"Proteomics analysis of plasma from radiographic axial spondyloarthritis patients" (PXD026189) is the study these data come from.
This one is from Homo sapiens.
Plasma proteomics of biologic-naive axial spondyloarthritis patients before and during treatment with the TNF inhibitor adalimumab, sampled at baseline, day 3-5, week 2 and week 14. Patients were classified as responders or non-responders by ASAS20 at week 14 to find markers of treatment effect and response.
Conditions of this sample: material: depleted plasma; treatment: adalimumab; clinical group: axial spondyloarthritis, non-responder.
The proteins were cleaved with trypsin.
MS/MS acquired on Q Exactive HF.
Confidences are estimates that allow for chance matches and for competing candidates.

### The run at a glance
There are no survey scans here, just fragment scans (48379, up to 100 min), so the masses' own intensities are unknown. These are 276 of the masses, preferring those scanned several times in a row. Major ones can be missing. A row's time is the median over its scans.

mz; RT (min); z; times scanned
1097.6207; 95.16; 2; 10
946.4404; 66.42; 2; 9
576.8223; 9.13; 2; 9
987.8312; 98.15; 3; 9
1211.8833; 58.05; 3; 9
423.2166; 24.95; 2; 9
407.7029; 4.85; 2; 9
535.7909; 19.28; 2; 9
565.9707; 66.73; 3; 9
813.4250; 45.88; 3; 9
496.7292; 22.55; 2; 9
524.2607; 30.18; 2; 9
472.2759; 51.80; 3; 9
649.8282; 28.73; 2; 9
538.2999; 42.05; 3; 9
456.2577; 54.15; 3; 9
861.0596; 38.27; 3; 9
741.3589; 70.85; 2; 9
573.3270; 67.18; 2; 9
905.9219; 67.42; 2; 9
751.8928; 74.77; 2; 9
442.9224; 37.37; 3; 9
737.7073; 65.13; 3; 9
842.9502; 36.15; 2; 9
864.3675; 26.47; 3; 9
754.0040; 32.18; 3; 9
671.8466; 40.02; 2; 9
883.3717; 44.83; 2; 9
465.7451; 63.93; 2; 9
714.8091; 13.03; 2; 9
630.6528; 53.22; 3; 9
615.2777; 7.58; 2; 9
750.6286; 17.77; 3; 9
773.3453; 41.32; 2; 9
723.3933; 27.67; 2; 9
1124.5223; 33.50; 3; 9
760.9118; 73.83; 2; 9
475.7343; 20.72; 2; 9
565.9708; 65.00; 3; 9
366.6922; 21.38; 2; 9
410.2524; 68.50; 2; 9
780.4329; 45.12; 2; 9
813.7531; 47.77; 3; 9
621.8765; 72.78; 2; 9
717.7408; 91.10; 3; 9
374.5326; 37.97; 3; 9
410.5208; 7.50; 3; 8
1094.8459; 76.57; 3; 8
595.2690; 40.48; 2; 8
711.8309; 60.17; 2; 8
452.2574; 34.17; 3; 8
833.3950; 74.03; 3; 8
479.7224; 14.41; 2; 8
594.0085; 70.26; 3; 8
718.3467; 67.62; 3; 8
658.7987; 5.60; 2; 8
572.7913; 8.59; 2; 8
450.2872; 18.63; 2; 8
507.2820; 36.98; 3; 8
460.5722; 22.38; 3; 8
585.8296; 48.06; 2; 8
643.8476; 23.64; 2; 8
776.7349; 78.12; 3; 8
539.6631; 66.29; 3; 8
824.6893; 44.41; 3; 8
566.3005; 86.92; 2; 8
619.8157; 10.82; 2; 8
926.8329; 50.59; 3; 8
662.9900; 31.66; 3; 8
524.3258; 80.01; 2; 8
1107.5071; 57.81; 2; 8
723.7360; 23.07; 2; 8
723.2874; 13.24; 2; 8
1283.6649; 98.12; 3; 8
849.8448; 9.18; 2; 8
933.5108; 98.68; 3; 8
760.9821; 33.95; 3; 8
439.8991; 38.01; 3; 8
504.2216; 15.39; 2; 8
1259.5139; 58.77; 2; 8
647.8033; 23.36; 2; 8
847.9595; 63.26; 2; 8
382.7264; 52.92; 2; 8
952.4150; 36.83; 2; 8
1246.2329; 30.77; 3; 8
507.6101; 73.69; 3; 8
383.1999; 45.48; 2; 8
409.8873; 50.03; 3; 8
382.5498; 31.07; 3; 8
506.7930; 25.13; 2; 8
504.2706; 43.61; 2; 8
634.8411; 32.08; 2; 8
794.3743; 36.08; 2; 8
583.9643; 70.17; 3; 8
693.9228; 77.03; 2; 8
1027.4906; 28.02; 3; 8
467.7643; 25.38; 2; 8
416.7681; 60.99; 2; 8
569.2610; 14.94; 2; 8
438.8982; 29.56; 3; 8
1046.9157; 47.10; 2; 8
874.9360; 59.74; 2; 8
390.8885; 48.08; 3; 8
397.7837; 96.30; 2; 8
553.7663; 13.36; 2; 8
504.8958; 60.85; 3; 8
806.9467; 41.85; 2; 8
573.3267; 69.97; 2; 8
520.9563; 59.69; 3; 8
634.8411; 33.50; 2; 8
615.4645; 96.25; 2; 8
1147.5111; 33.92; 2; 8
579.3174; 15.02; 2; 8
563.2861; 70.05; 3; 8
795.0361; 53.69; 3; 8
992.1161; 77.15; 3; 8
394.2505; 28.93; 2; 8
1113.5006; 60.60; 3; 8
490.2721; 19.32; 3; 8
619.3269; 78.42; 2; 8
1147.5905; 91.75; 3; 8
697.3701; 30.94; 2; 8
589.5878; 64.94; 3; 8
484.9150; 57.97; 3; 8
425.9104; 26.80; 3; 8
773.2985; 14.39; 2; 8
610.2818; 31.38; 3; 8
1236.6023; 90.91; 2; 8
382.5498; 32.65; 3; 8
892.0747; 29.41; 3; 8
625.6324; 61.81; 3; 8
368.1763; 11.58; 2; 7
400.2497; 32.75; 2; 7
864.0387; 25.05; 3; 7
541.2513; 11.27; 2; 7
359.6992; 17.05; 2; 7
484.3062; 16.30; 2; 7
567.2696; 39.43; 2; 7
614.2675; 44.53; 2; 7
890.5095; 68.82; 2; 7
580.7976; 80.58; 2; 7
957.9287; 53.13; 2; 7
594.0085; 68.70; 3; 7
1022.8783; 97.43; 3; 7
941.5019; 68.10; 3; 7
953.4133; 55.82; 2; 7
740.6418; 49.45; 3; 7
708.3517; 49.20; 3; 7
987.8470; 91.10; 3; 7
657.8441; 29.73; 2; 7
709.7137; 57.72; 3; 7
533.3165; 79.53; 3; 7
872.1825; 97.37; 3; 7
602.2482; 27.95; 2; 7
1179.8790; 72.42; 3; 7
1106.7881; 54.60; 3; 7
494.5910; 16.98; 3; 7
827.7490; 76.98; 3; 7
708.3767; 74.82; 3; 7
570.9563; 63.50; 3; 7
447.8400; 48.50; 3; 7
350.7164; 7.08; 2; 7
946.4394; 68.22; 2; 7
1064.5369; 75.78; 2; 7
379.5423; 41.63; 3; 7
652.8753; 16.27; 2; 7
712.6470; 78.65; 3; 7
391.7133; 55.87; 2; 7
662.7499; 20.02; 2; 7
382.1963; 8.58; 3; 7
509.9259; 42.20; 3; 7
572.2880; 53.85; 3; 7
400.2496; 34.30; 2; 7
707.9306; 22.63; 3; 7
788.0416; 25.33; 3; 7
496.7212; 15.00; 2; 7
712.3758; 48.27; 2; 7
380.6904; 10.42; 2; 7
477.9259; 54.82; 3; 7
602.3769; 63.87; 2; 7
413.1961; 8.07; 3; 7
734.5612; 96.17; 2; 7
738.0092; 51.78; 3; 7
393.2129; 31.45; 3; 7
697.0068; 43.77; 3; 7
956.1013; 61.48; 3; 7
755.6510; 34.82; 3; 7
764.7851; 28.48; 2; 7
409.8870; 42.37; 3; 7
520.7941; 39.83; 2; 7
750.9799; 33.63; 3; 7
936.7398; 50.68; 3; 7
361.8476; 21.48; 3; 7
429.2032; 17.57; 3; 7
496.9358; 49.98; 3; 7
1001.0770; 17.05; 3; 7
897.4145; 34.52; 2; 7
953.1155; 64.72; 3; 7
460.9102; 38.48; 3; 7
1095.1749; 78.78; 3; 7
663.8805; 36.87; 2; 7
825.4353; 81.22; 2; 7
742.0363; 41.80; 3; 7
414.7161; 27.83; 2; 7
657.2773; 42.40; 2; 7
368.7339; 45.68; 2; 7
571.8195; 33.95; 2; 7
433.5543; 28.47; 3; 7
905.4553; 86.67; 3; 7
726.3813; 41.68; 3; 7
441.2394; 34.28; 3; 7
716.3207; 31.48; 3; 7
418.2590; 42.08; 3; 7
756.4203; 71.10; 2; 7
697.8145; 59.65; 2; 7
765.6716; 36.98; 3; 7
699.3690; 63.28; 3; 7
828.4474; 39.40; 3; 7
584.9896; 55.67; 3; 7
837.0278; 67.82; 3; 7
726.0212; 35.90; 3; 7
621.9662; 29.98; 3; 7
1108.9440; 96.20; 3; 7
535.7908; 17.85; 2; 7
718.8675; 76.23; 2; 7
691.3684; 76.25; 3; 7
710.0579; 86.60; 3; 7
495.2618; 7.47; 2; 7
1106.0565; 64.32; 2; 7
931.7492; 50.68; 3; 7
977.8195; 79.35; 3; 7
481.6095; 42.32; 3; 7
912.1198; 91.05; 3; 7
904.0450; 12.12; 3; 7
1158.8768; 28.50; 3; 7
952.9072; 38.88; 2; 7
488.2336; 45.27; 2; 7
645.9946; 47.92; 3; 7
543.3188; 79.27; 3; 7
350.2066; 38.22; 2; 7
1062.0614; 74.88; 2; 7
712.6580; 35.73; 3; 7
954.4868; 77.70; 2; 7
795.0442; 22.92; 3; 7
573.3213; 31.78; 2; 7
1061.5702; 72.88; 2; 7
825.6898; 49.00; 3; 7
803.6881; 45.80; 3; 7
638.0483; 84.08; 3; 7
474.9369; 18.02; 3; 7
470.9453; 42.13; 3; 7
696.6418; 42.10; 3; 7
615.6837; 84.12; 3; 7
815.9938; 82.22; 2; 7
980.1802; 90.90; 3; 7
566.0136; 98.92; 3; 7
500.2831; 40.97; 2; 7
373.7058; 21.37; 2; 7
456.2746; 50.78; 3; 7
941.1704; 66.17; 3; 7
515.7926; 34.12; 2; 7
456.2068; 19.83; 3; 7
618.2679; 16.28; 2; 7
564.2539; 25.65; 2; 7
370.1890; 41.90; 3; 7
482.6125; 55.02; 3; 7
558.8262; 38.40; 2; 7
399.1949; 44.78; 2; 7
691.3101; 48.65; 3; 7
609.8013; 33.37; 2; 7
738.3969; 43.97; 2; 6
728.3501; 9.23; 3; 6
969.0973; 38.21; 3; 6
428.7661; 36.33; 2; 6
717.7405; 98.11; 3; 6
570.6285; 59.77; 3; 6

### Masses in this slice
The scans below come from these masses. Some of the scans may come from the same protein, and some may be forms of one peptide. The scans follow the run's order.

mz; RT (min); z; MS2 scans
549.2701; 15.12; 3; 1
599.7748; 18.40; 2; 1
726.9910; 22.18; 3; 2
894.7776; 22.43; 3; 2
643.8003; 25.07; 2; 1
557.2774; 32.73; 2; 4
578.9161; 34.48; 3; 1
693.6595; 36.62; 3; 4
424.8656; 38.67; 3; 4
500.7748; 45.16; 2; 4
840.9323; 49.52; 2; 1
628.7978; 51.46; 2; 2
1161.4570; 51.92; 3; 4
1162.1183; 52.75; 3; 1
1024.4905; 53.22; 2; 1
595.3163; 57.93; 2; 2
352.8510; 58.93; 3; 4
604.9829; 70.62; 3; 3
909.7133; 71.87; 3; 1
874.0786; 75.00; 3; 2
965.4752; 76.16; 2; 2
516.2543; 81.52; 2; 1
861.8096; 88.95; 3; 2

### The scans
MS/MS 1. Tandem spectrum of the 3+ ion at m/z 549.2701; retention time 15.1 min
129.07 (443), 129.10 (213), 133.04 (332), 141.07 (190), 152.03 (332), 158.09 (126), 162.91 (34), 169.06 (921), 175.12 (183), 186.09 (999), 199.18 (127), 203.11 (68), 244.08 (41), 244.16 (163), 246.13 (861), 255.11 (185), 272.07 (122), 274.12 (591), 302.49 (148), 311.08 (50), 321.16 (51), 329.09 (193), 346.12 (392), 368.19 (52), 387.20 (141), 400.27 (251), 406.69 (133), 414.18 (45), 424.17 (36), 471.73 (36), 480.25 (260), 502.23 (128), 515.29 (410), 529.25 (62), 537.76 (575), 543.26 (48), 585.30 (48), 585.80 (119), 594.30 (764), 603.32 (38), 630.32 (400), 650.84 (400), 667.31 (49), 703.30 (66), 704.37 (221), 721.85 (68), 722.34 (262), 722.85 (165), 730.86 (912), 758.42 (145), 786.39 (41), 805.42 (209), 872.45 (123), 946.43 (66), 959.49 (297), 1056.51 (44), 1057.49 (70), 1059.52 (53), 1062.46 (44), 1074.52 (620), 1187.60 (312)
Assigned peaks: 244.16 y_2 | 400.27 y_3 | 515.29 y_4 | 630.32 y_5 | 758.42 y_6 | 872.45 y_7 | 959.49 y_8 | 480.25 y_8 2+ | 1074.52 y_9 | 537.76 y_9 2+ | 1187.60 y_10 | 594.30 y_10 2+ | 650.84 y_11 2+ | 730.86 y_12 2+ | 186.09 b_2 | 346.12 b_3 | 129.10 y_1-H2O | 471.73 y_8-NH3 2+ | 1056.51 y_9-H2O | 1057.49 y_9-NH3 | 529.25 y_9-NH3 2+ | 585.30 y_10-H2O 2+ | 585.80 y_10-NH3 2+ | 721.85 y_12-H2O 2+ | 722.34 y_12-NH3 2+ | 169.06 b_2-NH3 | 329.09 b_3-NH3 | 158.09 a_2 | 246.13 internal C(cam)I-CO | 274.12 internal C(cam)I | 387.20 internal C(cam)II | 502.23 internal C(cam)IIN(deam) | 133.04 C(cam) immonium
Leading candidate: GQC(cam)IIN(deam)SNKDDRPK [99%]

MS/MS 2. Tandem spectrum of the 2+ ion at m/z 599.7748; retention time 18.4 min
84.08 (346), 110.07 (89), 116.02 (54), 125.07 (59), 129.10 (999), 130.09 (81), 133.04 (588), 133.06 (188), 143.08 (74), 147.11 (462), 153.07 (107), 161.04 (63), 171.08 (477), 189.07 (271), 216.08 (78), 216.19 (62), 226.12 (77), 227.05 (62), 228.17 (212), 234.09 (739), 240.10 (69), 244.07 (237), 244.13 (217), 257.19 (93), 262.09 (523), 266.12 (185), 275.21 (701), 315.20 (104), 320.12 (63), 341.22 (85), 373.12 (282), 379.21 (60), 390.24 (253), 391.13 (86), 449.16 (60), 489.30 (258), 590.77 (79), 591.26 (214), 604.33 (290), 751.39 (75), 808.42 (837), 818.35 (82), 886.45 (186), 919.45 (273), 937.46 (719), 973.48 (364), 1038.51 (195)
Assigned peaks: 147.11 y_1 | 275.21 y_2 | 390.24 y_3 | 489.30 y_4 | 604.33 y_5 | 751.39 y_6 | 808.42 y_7 | 937.46 y_8 | 1038.51 y_9 | 262.09 b_2 | 391.13 b_3 | 129.10 y_1-H2O | 130.09 y_1-NH3 | 257.19 y_2-H2O | 919.45 y_8-H2O | 244.07 b_2-H2O | 373.12 b_3-H2O | 133.04 a_1 | 234.09 a_2 | 590.77 precursor-H2O 2+ | 591.26 precursor-NH3 2+ | 244.13 internal DK | 320.12 internal GFN(deam) | 84.08 K-NH3 immonium
Leading candidate: C(cam)TEGFN(deam)VDKK [99%]

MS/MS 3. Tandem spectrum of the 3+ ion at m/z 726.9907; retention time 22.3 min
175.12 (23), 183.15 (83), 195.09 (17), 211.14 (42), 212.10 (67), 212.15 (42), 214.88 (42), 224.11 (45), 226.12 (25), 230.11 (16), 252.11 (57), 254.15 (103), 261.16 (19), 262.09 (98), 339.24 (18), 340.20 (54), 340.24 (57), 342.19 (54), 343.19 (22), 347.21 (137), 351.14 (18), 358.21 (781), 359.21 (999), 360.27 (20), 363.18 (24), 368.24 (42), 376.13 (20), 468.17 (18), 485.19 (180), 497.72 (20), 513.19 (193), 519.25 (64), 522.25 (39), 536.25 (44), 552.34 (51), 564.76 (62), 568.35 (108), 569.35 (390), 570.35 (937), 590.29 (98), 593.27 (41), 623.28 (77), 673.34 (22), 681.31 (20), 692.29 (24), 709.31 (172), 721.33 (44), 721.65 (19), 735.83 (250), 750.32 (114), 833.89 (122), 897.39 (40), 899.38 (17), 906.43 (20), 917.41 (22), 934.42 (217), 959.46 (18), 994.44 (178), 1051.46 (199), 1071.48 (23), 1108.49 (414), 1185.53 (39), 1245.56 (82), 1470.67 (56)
Assigned peaks: 175.12 y_1 | 347.21 y_3 | 519.25 y_5 | 590.29 y_6 | 750.32 y_7 | 897.39 y_8 | 994.44 y_9 | 497.72 y_9 2+ | 1051.46 y_10 | 1108.49 y_11 | 1245.56 y_12 | 623.28 y_12 2+ | 1470.67 y_14 | 735.83 y_14 2+ | 833.89 y_16 2+ | 959.46 y_18 2+ | 262.09 b_2 | 376.13 b_3 | 513.19 b_4 | 709.31 b_6 | 934.42 b_8 | 1071.48 b_9 | 536.25 b_9 2+ | 564.76 b_10 2+ | 1185.53 b_11 | 593.27 b_11 2+ | 692.29 b_6-NH3 | 917.41 b_8-NH3 | 485.19 a_4 | 681.31 a_6 | 906.43 a_8 | 721.33 precursor-NH3 3+ | 212.10 internal GGP | 252.11 internal HGG | 363.18 internal PQH
Leading candidate: TC(cam)NHPVPQHGGPFC(cam)AGDATR [99%]

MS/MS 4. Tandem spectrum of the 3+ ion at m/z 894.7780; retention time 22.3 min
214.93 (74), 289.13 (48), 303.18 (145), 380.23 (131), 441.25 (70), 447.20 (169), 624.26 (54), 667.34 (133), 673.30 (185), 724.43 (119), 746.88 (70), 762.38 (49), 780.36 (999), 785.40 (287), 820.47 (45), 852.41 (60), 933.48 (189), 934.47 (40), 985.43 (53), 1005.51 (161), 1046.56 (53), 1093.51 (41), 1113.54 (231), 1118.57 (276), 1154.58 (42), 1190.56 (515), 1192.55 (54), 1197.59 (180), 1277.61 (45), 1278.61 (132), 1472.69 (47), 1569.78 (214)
Assigned peaks: 303.18 y_2 | 933.48 y_8 | 1093.51 y_9 | 1190.56 y_10 | 1569.78 y_14 | 785.40 y_14 2+ | 1005.51 y_18 2+ | 1118.57 y_20 2+ | 1197.59 y_22 2+ | 1277.61 y_23 2+ | 289.13 b_2 | 447.20 b_4 | 673.30 b_6 | 985.43 b_9 | 1113.54 b_10 | 746.88 b_14 2+ | 762.38 y_6-NH3 | 380.23 internal KPPG | 441.25 internal PSQK | 667.34 internal PEPSQK
Leading candidate: KC(cam)SAPEPSQKPPGKPC(cam)PGLAYEQR [90%]

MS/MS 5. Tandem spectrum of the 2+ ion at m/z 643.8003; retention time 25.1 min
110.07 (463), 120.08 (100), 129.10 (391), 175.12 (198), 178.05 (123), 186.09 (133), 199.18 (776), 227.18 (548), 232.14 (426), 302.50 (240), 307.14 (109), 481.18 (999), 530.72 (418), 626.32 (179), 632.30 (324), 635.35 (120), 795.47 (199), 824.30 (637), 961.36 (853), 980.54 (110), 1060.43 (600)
Assigned peaks: 175.12 y_1 | 232.14 y_2 | 824.30 y_7 | 961.36 y_8 | 481.18 y_8 2+ | 1060.43 y_9 | 530.72 y_9 2+ | 227.18 b_2 | 199.18 a_2 | 110.07 H immonium
Leading candidate: LIVHN(-nh3)GYC(cam)DGR [70%]

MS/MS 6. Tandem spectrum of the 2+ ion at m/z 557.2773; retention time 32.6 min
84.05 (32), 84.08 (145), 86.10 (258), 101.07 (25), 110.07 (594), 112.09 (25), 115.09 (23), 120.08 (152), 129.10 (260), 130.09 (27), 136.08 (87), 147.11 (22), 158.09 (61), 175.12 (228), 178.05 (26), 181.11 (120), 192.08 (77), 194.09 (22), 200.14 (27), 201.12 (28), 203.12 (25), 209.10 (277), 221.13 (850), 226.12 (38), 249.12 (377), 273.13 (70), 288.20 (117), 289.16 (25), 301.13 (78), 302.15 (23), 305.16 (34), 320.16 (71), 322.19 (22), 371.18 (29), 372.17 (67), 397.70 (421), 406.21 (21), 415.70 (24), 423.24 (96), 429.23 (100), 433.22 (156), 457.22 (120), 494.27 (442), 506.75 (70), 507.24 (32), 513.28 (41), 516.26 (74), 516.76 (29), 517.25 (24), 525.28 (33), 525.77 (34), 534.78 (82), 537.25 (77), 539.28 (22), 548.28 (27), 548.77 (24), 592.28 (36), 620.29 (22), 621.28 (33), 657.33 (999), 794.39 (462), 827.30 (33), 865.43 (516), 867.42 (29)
Assigned peaks: 175.12 y_1 | 322.19 y_2 | 423.24 y_3 | 494.27 y_4 | 657.33 y_5 | 794.39 y_6 | 397.70 y_6 2+ | 865.43 y_7 | 433.22 y_7 2+ | 506.75 y_8 2+ | 249.12 b_2 | 320.16 b_3 | 457.22 b_4 | 158.09 y_1-NH3 | 305.16 y_2-NH3 | 406.21 y_3-NH3 | 302.15 b_3-H2O | 221.13 a_2 | 429.23 a_4 | 548.28 precursor-H2O 2+ | 181.11 internal AH-CO | 209.10 internal AH | 273.13 internal HY-CO | 301.13 internal HY | 372.17 internal AHY | 110.07 H immonium | 112.09 R-NH3 immonium | 120.08 F immonium | 136.08 Y immonium
Leading candidate: TFAHYATFR [99%]

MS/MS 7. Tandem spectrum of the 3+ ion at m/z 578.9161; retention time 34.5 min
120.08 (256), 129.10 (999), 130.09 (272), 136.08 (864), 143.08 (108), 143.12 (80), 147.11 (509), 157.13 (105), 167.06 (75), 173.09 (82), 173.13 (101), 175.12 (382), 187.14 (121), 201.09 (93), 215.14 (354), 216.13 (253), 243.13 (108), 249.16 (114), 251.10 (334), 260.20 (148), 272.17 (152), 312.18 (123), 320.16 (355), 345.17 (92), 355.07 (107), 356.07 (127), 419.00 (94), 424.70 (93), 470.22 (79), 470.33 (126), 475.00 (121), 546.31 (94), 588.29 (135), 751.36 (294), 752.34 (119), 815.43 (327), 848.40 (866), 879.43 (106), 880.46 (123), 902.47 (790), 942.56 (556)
Assigned peaks: 175.12 y_1 | 312.18 y_2 | 588.29 y_4 | 751.36 y_5 | 848.40 y_6 | 424.70 y_6 2+ | 243.13 b_2 | 215.14 a_2 | 120.08 F immonium | 136.08 Y immonium
Leading candidate: IEDDNDNAPYFEHR [90%]

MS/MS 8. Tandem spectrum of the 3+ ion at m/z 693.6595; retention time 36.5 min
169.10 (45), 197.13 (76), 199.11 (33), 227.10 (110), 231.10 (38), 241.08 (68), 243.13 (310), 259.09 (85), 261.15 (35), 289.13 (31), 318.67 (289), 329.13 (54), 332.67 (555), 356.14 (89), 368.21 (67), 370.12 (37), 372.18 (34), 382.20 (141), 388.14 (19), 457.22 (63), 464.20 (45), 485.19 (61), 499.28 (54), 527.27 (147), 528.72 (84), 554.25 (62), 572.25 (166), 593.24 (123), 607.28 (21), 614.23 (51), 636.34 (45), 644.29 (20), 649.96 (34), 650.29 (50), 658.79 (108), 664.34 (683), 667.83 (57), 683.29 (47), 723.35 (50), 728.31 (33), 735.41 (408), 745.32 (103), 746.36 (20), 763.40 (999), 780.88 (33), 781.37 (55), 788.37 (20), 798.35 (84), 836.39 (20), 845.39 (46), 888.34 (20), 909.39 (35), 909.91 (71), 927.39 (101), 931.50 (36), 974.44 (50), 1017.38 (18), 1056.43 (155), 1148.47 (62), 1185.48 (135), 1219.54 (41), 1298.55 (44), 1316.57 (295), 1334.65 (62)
Assigned peaks: 261.15 y_2 | 745.32 y_6 | 1148.47 y_9 | 1316.57 y_11 | 658.79 y_11 2+ | 527.27 b_4 | 664.34 b_5 | 332.67 b_5 2+ | 763.40 b_6 | 382.20 b_6 2+ | 931.50 b_8 | 1334.65 b_11 | 667.83 b_11 2+ | 780.88 b_13 2+ | 845.39 b_14 2+ | 909.91 b_15 2+ | 974.44 b_16 2+ | 243.13 y_2-H2O | 372.18 y_3-H2O | 1298.55 y_11-H2O | 836.39 b_14-H2O 2+ | 499.28 a_4 | 636.34 a_5 | 735.41 a_6 | 169.10 internal PA | 197.13 internal VP | 199.11 internal PE-CO | 227.10 internal PE | 231.10 internal EE-CO | 241.08 internal EE-H2O | 259.09 internal EE | 289.13 internal C(cam)K | 329.13 internal PAC(cam) | 356.14 internal PEE | 370.12 internal EEE-H2O | 388.14 internal EEE | 457.22 internal PAC(cam)K | 485.19 internal PEEE | 572.25 internal PAC(cam)KD | 614.23 internal PEEEE | 781.37 b_13 2+ isotope
Leading candidate: RPC(cam)LHVPAC(cam)KDPEEEEL [99%]

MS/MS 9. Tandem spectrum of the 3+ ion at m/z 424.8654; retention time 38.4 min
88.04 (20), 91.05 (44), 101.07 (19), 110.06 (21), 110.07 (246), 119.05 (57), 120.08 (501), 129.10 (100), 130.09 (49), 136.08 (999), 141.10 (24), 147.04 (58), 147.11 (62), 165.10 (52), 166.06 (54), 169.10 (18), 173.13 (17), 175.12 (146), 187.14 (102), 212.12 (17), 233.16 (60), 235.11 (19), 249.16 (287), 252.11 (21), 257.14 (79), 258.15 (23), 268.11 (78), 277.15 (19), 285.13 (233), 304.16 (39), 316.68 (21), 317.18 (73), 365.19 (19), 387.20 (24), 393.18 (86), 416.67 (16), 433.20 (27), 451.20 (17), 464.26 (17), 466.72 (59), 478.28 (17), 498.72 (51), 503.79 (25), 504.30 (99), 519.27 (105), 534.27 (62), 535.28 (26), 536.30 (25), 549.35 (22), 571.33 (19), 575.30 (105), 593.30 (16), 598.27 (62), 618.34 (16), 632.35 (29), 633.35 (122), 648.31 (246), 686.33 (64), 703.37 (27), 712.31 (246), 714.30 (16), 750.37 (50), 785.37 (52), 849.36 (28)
Assigned peaks: 175.12 y_1 | 304.16 y_2 | 451.20 y_3 | 598.27 y_4 | 712.31 y_5 | 849.36 y_6 | 498.72 y_7 2+ | 277.15 b_2 | 387.20 y_3-CH4SO | 534.27 y_4-CH4SO | 648.31 y_5-CH4SO | 785.37 y_6-CH4SO | 416.67 y_6-NH3 2+ | 466.72 y_7-CH4SO 2+ | 249.16 a_2 | 252.11 internal HN | 257.14 internal FH-CO | 285.13 internal FH | 110.07 H immonium | 120.08 F immonium | 136.08 Y immonium
Leading candidate: YIFHNFM(ox)ER [99%]

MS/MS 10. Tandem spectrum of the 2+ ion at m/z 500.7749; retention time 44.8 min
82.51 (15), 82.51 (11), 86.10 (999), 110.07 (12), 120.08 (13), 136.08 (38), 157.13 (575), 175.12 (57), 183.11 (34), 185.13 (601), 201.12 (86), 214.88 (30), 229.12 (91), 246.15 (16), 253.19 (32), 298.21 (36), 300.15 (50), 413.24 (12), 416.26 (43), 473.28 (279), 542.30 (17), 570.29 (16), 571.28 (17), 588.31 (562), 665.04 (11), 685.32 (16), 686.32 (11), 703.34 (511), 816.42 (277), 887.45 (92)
Assigned peaks: 175.12 y_1 | 246.15 y_2 | 416.26 y_4 | 473.28 y_5 | 588.31 y_6 | 703.34 y_7 | 816.42 y_8 | 887.45 y_9 | 185.13 b_2 | 298.21 b_3 | 413.24 b_4 | 571.28 y_6-NH3 | 685.32 y_7-H2O | 157.13 a_2 | 201.12 internal LD-CO | 229.12 internal LD | 300.15 internal ALD | 86.10 L/I immonium
Leading candidate: LALDN(deam)GGLAR [99%]

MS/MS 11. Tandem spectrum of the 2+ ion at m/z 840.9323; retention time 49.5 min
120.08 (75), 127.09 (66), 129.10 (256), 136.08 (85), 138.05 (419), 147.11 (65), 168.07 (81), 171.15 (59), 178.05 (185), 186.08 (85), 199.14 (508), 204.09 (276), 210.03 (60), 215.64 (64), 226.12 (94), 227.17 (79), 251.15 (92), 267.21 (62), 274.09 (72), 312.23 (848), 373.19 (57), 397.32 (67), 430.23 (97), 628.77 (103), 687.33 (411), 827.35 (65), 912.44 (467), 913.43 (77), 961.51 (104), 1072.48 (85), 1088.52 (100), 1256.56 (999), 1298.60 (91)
Assigned peaks: 147.11 y_1 | 430.23 y_4 | 687.33 y_7 | 912.44 y_10 | 1072.48 y_11 | 1256.56 y_13 | 628.77 y_13 2+ | 199.14 b_2 | 312.23 b_3 | 129.10 y_1-H2O | 171.15 a_2 | 226.12 internal PGA | 227.17 internal LL
Leading candidate: VVLLPSC(cam)PGAP(ox)GSPGEK [70%]

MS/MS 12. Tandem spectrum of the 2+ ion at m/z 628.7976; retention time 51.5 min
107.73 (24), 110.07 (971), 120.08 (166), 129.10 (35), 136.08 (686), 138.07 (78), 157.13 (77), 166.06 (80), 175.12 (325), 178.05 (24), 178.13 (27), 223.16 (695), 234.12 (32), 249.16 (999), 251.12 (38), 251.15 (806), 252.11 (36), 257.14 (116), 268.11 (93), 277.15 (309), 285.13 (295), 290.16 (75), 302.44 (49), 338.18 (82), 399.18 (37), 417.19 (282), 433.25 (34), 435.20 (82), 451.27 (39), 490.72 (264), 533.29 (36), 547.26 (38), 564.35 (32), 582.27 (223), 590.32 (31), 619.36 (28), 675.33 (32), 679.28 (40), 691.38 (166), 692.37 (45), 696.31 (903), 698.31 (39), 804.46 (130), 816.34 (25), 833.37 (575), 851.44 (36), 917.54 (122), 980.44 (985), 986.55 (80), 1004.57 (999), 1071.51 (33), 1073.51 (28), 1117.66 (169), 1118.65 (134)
Against scan 9, the neutral mass is about 15.99 Da lighter. Recurring here: that scan's b_2 and y_1. Shifted by that mass, divided by the ion's charge: that scan's y_3 to 435.20, y_4 to 582.27, y_5 to 696.31, y_6 to 833.37, y_7 2+ to 490.72.
Assigned peaks: 175.12 y_1 | 435.20 y_3 | 582.27 y_4 | 696.31 y_5 | 833.37 y_6 | 417.19 y_6 2+ | 980.44 y_7 | 490.72 y_7 2+ | 547.26 y_8 2+ | 277.15 b_2 | 675.33 b_5 | 679.28 y_5-NH3 | 816.34 y_6-NH3 | 249.16 a_2 | 252.11 internal HN | 257.14 internal FH-CO | 285.13 internal FH | 399.18 internal FHN | 110.07 H immonium | 120.08 F immonium | 136.08 Y immonium
Leading candidate: YIFHNFMER [99%]
Probably co-isolated: HLSLLTTLSNR (2+, m/z 627.86): 251.15 b_2 | 338.18 b_3 | 451.27 b_4 | 564.35 b_5 | 691.38 y_6 | 804.46 y_7 | 917.54 y_8 | 1004.57 y_9 | 1117.66 y_10

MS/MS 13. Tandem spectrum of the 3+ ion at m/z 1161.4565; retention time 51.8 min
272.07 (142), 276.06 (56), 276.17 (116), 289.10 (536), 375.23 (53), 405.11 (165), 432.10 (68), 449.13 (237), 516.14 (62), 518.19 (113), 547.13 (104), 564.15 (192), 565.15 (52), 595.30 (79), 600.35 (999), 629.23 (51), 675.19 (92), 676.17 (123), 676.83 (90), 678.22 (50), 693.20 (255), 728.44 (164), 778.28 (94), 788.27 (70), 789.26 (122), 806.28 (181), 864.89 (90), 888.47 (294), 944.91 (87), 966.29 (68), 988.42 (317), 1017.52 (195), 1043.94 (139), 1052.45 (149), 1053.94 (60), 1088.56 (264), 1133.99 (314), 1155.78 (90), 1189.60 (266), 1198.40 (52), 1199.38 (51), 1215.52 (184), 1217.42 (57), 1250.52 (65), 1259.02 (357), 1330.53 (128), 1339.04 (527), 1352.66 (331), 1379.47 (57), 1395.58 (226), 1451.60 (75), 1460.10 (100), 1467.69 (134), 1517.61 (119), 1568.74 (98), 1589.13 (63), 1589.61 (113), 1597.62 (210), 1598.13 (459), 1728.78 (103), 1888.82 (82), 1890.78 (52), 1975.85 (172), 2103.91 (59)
Assigned peaks: 276.17 y_2 | 375.23 y_3 | 600.35 y_5 | 728.44 y_6 | 888.47 y_7 | 1017.52 y_8 | 1088.56 y_9 | 1189.60 y_10 | 595.30 y_10 2+ | 1352.66 y_11 | 676.83 y_11 2+ | 1467.69 y_12 | 1568.74 y_13 | 1728.78 y_14 | 864.89 y_14 2+ | 1888.82 y_15 | 944.91 y_15 2+ | 1975.85 y_16 | 988.42 y_16 2+ | 2103.91 y_17 | 1052.45 y_17 2+ | 1133.99 y_18 2+ | 1215.52 y_19 2+ | 1259.02 y_20 2+ | 1339.04 y_21 2+ | 1395.58 y_22 2+ | 1460.10 y_23 2+ | 1517.61 y_24 2+ | 1597.62 y_25 2+ | 289.10 b_2 | 449.13 b_3 | 564.15 b_4 | 693.20 b_5 | 806.28 b_6 | 1379.47 b_10 | 1043.94 y_17-NH3 2+ | 1250.52 y_20-NH3 2+ | 1330.53 y_21-NH3 2+ | 1451.60 y_23-NH3 2+ | 1589.13 y_25-NH3 2+ | 272.07 b_2-NH3 | 432.10 b_3-NH3 | 547.13 b_4-NH3 | 675.19 b_5-H2O | 676.17 b_5-NH3 | 788.27 b_6-H2O | 789.26 b_6-NH3 | 1198.40 b_9-H2O | 1199.38 b_9-NH3 | 778.28 a_6 | 1155.78 precursor-NH3 3+ | 276.06 internal C(cam)D | 405.11 internal C(cam)DE | 518.19 internal C(cam)DEL | 1598.13 y_25 2+ isotope
Leading candidate: C(cam)QC(cam)DELC(cam)SYYQSC(cam)C(cam)TDYTAEC(cam)KPQVTR [99%]

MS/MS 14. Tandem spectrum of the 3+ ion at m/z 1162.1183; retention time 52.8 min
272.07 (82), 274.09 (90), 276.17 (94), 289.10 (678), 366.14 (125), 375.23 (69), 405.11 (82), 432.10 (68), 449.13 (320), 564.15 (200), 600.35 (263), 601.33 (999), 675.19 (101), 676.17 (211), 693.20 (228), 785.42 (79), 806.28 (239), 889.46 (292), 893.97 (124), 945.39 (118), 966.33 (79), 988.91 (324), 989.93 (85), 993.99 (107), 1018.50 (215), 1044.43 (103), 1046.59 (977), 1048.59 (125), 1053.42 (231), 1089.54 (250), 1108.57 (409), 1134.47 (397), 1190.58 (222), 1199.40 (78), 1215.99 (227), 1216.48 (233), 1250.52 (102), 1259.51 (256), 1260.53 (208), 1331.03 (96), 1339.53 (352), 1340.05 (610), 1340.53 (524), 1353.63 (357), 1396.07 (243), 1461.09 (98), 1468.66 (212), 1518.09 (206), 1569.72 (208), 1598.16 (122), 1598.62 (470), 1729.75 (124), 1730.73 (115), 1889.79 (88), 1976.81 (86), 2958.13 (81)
Assigned peaks: 276.17 y_2 | 375.23 y_3 | 601.33 y_5 | 889.46 y_7 | 1018.50 y_8 | 1089.54 y_9 | 1190.58 y_10 | 1353.63 y_11 | 1468.66 y_12 | 1569.72 y_13 | 1729.75 y_14 | 1889.79 y_15 | 945.39 y_15 2+ | 1976.81 y_16 | 988.91 y_16 2+ | 1134.47 y_18 2+ | 1215.99 y_19 2+ | 1259.51 y_20 2+ | 1339.53 y_21 2+ | 1396.07 y_22 2+ | 1518.09 y_24 2+ | 289.10 b_2 | 449.13 b_3 | 564.15 b_4 | 693.20 b_5 | 806.28 b_6 | 1044.43 y_17-NH3 2+ | 1250.52 y_20-H2O 2+ | 1331.03 y_21-NH3 2+ | 272.07 b_2-NH3 | 432.10 b_3-NH3 | 675.19 b_5-H2O | 676.17 b_5-NH3 | 405.11 internal C(cam)DE
Leading candidate: C(cam)QC(cam)DELC(cam)SYYQSC(cam)C(cam)TDYTAEC(cam)KPQ(deam)VTR picked at isotope +1 [90%]

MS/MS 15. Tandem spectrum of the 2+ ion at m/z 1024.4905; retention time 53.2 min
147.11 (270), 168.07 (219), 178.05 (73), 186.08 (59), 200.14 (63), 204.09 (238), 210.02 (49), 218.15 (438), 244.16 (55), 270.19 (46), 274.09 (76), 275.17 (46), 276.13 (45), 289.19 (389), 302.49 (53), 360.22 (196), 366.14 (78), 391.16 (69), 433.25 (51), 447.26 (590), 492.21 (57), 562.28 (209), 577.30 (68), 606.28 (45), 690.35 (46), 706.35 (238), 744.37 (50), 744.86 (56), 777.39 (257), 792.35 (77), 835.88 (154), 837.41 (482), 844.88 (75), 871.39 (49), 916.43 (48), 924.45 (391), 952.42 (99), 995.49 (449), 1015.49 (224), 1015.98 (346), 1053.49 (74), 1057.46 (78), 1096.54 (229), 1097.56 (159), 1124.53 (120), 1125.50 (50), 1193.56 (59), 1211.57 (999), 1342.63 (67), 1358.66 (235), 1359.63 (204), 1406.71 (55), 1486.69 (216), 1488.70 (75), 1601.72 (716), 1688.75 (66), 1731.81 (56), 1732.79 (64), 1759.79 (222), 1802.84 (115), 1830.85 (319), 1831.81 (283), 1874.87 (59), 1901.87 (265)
Assigned peaks: 147.11 y_1 | 218.15 y_2 | 289.19 y_3 | 360.22 y_4 | 447.26 y_5 | 562.28 y_6 | 690.35 y_7 | 837.41 y_8 | 952.42 y_9 | 1053.49 y_10 | 1124.53 y_11 | 1342.63 y_13 | 270.19 b_2 | 433.25 b_3 | 577.30 b_5 | 706.35 b_6 | 777.39 b_7 | 924.45 b_8 | 995.49 b_9 | 1096.54 b_10 | 1211.57 b_11 | 606.28 b_11 2+ | 1358.66 b_12 | 1486.69 b_13 | 1601.72 b_14 | 1688.75 b_15 | 844.88 b_15 2+ | 1759.79 b_16 | 1830.85 b_17 | 1901.87 b_18 | 200.14 y_2-H2O | 1874.87 y_18-NH3 | 1193.56 b_11-H2O | 792.35 b_14-H2O 2+ | 835.88 b_15-H2O 2+ | 871.39 b_16-H2O 2+ | 1802.84 a_17 | 1015.49 precursor-H2O 2+ | 1015.98 precursor-NH3 2+ | 276.13 internal FQ | 391.16 internal DFQ
Leading candidate: RLYGSEAFATDFQDSAAAK [99%]

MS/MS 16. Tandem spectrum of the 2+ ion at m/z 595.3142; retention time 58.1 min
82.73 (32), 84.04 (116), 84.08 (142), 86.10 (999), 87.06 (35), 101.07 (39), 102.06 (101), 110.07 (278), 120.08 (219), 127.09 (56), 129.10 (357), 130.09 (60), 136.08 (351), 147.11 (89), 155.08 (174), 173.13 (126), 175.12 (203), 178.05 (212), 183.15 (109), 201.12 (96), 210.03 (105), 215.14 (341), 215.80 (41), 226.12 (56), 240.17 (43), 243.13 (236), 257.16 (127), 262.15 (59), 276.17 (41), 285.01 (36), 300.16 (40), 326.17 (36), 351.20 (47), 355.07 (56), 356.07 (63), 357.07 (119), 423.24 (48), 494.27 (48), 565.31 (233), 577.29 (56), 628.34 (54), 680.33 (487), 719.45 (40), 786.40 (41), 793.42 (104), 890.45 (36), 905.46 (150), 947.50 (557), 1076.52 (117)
Assigned peaks: 175.12 y_1 | 276.17 y_2 | 423.24 y_3 | 494.27 y_4 | 565.31 y_5 | 680.33 y_6 | 793.42 y_7 | 947.50 y_9 | 1076.52 y_10 | 243.13 b_2 | 300.16 b_3 | 215.14 a_2 | 127.09 internal GP-CO | 155.08 internal GP | 326.17 internal PID | 84.04 E-H2O immonium | 86.10 L/I immonium | 102.06 E immonium | 120.08 F immonium
Leading candidate: IEGPIDAAFTR [99%]

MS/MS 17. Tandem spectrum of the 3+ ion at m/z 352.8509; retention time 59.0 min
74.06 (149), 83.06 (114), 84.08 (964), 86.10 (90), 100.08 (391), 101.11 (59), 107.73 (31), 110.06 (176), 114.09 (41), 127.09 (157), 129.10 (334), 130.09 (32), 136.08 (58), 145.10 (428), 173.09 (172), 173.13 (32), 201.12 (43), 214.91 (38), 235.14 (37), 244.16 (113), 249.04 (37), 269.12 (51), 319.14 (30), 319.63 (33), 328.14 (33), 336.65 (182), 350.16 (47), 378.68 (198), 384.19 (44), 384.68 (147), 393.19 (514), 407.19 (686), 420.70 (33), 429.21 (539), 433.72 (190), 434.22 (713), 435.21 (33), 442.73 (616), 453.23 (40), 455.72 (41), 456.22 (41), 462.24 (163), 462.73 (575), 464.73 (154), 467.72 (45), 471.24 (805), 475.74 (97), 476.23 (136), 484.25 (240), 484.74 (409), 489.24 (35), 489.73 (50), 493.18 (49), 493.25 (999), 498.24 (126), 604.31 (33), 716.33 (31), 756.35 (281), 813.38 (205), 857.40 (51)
Assigned peaks: none made
Leading candidate: none found

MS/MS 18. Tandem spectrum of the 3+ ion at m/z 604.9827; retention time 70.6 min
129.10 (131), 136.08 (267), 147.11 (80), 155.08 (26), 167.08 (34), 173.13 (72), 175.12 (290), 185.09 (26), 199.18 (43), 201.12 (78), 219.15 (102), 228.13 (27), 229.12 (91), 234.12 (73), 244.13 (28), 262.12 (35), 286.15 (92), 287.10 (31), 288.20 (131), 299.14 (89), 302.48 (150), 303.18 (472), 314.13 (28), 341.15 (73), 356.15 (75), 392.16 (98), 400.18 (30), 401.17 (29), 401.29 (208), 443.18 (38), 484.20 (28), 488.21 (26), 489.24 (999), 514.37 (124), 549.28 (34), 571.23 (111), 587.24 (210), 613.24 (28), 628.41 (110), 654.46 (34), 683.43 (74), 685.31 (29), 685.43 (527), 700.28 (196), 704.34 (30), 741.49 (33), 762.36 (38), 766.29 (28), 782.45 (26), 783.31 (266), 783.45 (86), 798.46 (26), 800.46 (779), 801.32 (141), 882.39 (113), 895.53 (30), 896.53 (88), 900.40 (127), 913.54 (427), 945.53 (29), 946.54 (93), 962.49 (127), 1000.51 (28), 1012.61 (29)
Assigned peaks: 175.12 y_1 | 288.20 y_2 | 401.29 y_3 | 514.37 y_4 | 628.41 y_5 | 685.43 y_6 | 800.46 y_7 | 913.54 y_8 | 1012.61 y_9 | 185.09 b_2 | 314.13 b_3 | 443.18 b_4 | 571.23 b_5 | 700.28 b_6 | 801.32 b_7 | 900.40 b_8 | 782.45 y_7-H2O | 895.53 y_8-H2O | 896.53 y_8-NH3 | 167.08 b_2-H2O | 783.31 b_7-H2O | 882.39 b_8-H2O | 173.13 internal TV-CO | 201.12 internal TV | 228.13 internal NL | 229.12 internal LD | 287.10 internal DGN | 356.15 internal PEQ(deam) | 400.18 internal LDGN | 484.20 internal PEQ(deam)Q | 613.24 internal PEQ(deam)QE
Leading candidate: SPEQ(deam)QETVLDGNLIIR [90%] / SPEQQ(deam)ETVLDGNLIIR [5%]
These differ only in where the modification sits.

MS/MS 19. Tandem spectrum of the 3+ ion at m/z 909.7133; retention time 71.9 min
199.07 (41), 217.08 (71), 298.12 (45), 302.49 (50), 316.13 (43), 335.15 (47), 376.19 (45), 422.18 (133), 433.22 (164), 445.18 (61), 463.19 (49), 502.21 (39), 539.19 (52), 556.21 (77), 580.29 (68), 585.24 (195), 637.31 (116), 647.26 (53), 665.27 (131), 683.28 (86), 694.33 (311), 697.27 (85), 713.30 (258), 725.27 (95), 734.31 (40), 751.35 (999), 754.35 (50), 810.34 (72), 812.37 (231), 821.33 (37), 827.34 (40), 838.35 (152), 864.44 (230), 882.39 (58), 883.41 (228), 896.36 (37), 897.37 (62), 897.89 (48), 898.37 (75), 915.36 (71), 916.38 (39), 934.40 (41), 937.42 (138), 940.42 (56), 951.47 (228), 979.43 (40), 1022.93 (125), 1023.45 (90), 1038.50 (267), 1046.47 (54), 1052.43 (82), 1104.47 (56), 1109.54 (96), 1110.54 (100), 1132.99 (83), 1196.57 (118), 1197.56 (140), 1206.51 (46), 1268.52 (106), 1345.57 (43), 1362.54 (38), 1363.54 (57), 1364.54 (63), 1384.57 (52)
Assigned peaks: none made
Leading candidate: none found

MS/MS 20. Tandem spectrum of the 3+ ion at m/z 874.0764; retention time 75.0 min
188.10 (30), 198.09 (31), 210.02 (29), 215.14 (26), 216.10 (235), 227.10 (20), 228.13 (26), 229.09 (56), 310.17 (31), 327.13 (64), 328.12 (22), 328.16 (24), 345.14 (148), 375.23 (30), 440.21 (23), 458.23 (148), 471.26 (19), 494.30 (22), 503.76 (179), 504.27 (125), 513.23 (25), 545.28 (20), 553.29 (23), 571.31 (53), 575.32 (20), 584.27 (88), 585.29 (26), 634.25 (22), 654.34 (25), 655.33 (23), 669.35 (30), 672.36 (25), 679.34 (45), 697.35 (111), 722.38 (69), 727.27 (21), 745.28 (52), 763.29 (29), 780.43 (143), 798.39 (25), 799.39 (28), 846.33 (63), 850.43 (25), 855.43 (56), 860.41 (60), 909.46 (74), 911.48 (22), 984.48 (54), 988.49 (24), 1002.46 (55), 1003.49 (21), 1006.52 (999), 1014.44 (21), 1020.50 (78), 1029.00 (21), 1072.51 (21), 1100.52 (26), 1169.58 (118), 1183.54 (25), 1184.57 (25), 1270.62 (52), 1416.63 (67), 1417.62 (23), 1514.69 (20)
Assigned peaks: none made
Leading candidate: none found

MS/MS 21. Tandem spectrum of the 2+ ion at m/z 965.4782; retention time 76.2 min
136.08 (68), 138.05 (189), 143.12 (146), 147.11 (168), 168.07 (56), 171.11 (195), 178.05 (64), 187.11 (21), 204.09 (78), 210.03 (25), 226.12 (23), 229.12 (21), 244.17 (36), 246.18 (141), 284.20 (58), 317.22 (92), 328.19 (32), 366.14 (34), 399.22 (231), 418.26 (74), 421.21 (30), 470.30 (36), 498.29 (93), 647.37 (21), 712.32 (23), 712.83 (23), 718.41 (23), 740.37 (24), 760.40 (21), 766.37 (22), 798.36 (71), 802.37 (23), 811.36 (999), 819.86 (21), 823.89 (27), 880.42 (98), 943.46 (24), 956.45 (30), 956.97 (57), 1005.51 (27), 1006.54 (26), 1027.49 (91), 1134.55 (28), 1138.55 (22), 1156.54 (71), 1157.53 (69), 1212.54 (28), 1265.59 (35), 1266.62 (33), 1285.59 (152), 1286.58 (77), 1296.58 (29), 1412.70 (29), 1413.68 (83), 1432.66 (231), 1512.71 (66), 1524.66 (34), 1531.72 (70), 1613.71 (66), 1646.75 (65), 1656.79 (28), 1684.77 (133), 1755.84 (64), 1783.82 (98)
Assigned peaks: 147.11 y_1 | 246.18 y_2 | 317.22 y_3 | 418.26 y_4 | 647.37 y_7 | 718.41 y_8 | 1027.49 y_11 | 1156.54 y_12 | 1285.59 y_13 | 1432.66 y_14 | 1531.72 y_15 | 766.37 y_15 2+ | 1646.75 y_16 | 880.42 y_17 2+ | 171.11 b_2 | 284.20 b_3 | 399.22 b_4 | 498.29 b_5 | 1212.54 b_11 | 1613.71 b_16 | 1684.77 b_17 | 1783.82 b_18 | 1138.55 y_12-H2O | 143.12 a_2 | 470.30 a_5 | 1755.84 a_18 | 956.97 precursor-NH3 2+ | 229.12 internal LD | 328.19 internal VLD
Leading candidate: AVLDVFEEGTEASAATAVK + a sodium ion in place of a proton (+21.982 Da) (site open) [90%]

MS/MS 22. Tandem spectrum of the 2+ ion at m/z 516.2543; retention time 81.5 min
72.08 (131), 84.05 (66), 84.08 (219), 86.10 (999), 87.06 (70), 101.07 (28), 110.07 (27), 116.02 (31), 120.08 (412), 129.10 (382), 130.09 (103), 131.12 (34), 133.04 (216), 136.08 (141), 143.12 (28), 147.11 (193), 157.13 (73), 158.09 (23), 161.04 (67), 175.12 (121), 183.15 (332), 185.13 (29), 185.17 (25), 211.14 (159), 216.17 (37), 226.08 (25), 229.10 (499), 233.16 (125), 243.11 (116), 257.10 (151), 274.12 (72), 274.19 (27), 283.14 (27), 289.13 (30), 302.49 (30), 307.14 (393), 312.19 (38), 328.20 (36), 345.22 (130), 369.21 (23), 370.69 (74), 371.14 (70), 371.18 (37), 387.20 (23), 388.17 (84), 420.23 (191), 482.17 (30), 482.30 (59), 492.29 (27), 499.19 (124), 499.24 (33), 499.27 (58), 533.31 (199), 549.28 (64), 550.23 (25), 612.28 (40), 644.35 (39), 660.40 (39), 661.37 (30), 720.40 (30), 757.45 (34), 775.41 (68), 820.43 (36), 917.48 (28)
Assigned peaks: 147.11 y_1 | 307.14 y_2 | 420.23 y_3 | 533.31 y_4 | 661.37 y_5 | 775.41 y_6 | 257.10 b_2 | 371.14 b_3 | 612.28 b_5 | 129.10 y_1-H2O | 130.09 y_1-NH3 | 289.13 y_2-H2O | 644.35 y_5-NH3 | 482.17 b_4-NH3 | 116.02 a_1 | 229.10 a_2 | 243.11 internal NQ | 274.12 internal LC(cam) | 387.20 internal LLC(cam) | 84.05 Q-NH3 immonium | 84.08 K-NH3 immonium | 86.10 L/I immonium | 87.06 N immonium | 101.07 Q immonium | 133.04 C(cam) immonium
Leading candidate: C(pyrocam)INQLLC(cam)K [75%]

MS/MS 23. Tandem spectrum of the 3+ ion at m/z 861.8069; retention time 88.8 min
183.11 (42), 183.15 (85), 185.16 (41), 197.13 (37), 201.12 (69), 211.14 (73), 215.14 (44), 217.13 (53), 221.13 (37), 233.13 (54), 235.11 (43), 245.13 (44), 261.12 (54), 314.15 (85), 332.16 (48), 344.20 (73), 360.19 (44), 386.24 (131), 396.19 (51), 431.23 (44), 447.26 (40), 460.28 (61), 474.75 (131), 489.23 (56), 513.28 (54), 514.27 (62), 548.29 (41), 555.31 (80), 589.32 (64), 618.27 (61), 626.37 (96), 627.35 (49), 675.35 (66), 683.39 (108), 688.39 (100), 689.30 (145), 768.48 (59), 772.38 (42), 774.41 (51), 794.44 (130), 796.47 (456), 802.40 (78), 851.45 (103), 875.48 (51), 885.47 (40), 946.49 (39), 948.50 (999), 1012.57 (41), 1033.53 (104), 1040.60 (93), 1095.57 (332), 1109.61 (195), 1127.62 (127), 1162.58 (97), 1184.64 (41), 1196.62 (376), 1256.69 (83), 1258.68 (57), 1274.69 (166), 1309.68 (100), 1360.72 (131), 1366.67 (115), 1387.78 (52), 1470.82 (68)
Assigned peaks: 460.28 y_4 | 589.32 y_5 | 688.39 y_6 | 851.45 y_7 | 948.50 y_8 | 474.75 y_8 2+ | 1095.57 y_9 | 548.29 y_9 2+ | 1196.62 y_10 | 513.28 b_4 | 626.37 b_5 | 683.39 b_6 | 796.47 b_7 | 447.26 b_8 2+ | 1040.60 b_9 | 1127.62 b_10 | 1274.69 b_11 | 1387.78 b_12 | 885.47 y_15-H2O 2+ | 1109.61 b_10-H2O | 555.31 b_10-H2O 2+ | 1256.69 b_11-H2O | 1470.82 b_13-H2O | 185.16 a_2 | 768.48 a_7 | 183.15 internal LP-CO | 197.13 internal LT-H2O | 211.14 internal LP | 215.14 internal LT | 217.13 internal PF-CO | 233.13 internal PY-CO | 235.11 internal FS | 245.13 internal PF | 261.12 internal PY | 314.15 internal PFS-H2O | 332.16 internal PFS | 360.19 internal PYV | 489.23 internal PYVE | 618.27 internal PYVEE
Leading candidate: LVYHLGLPFSFLTFPYVEEAIK [90%]

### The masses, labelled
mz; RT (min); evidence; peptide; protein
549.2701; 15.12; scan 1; GQC(cam)IIN(deam)SNKDDRPK; AFM
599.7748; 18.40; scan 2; C(cam)TEGFN(deam)VDKK; VTN
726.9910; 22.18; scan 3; TC(cam)NHPVPQHGGPFC(cam)AGDATR; CFP
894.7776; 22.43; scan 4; KC(cam)SAPEPSQKPPGKPC(cam)PGLAYEQR; CFP
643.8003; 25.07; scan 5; LIVHN(-nh3)GYC(cam)DGR (uncertain); RBP4, if the peptide is right
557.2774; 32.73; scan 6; TFAHYATFR; FCN3
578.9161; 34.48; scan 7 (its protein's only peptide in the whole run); IEDDNDNAPYFEHR; DSC1, a contaminant (rests on one peptide)
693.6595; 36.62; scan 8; RPC(cam)LHVPAC(cam)KDPEEEEL; CFP
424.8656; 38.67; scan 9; YIFHNFM(ox)ER; ITIH4
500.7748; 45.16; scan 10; LALDN(deam)GGLAR; ITIH4
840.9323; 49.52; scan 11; VVLLPSC(cam)PGAP(ox)GSPGEK (uncertain); FCN3, if the peptide is right
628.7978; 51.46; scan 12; YIFHNFMER; ITIH4
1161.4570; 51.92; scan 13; C(cam)QC(cam)DELC(cam)SYYQSC(cam)C(cam)TDYTAEC(cam)KPQVTR; VTN
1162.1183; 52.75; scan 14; C(cam)QC(cam)DELC(cam)SYYQSC(cam)C(cam)TDYTAEC(cam)KPQ(deam)VTR picked at isotope +1; VTN
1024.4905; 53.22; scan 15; RLYGSEAFATDFQDSAAAK; SERPINA3
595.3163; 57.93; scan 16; IEGPIDAAFTR; VTN
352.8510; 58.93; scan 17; unknown; -
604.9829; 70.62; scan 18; SPEQ(deam)QETVLDGNLIIR (site uncertain); ITIH4
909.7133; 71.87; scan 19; unknown; -
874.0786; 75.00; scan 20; unknown; -
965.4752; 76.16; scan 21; AVLDVFEEGTEASAATAVK with a sodium ion in place of a proton (+21.982 Da); the site is not settled; SERPINA3
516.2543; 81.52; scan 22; C(pyrocam)INQLLC(cam)K (uncertain); SELENOP, if the peptide is right
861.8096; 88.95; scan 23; LVYHLGLPFSFLTFPYVEEAIK; SELENOP

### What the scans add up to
- Scans 2, 13, 14 and 16: 3 peptides of Vitronectin (VTN, P04004). These scans cover residues 28-64 and 202-212 of its 478 residues.
- Scans 3, 4 and 8: 3 peptides of Properdin (CFP, P27918). These scans cover residues 223-246, 283-302 and 453-469 of its 469 residues.
- Scans 9, 10, 12 and 18: 3 peptides of Inter-alpha-trypsin inhibitor heavy chain H4 (ITIH4, Q14624). These scans cover residues 225-240, 429-438 and 538-546 of its 930 residues.
- Scans 15 and 21: 2 peptides of Alpha-1-antichymotrypsin (SERPINA3, P01011). These scans cover residues 159-177 and 361-379 of its 423 residues.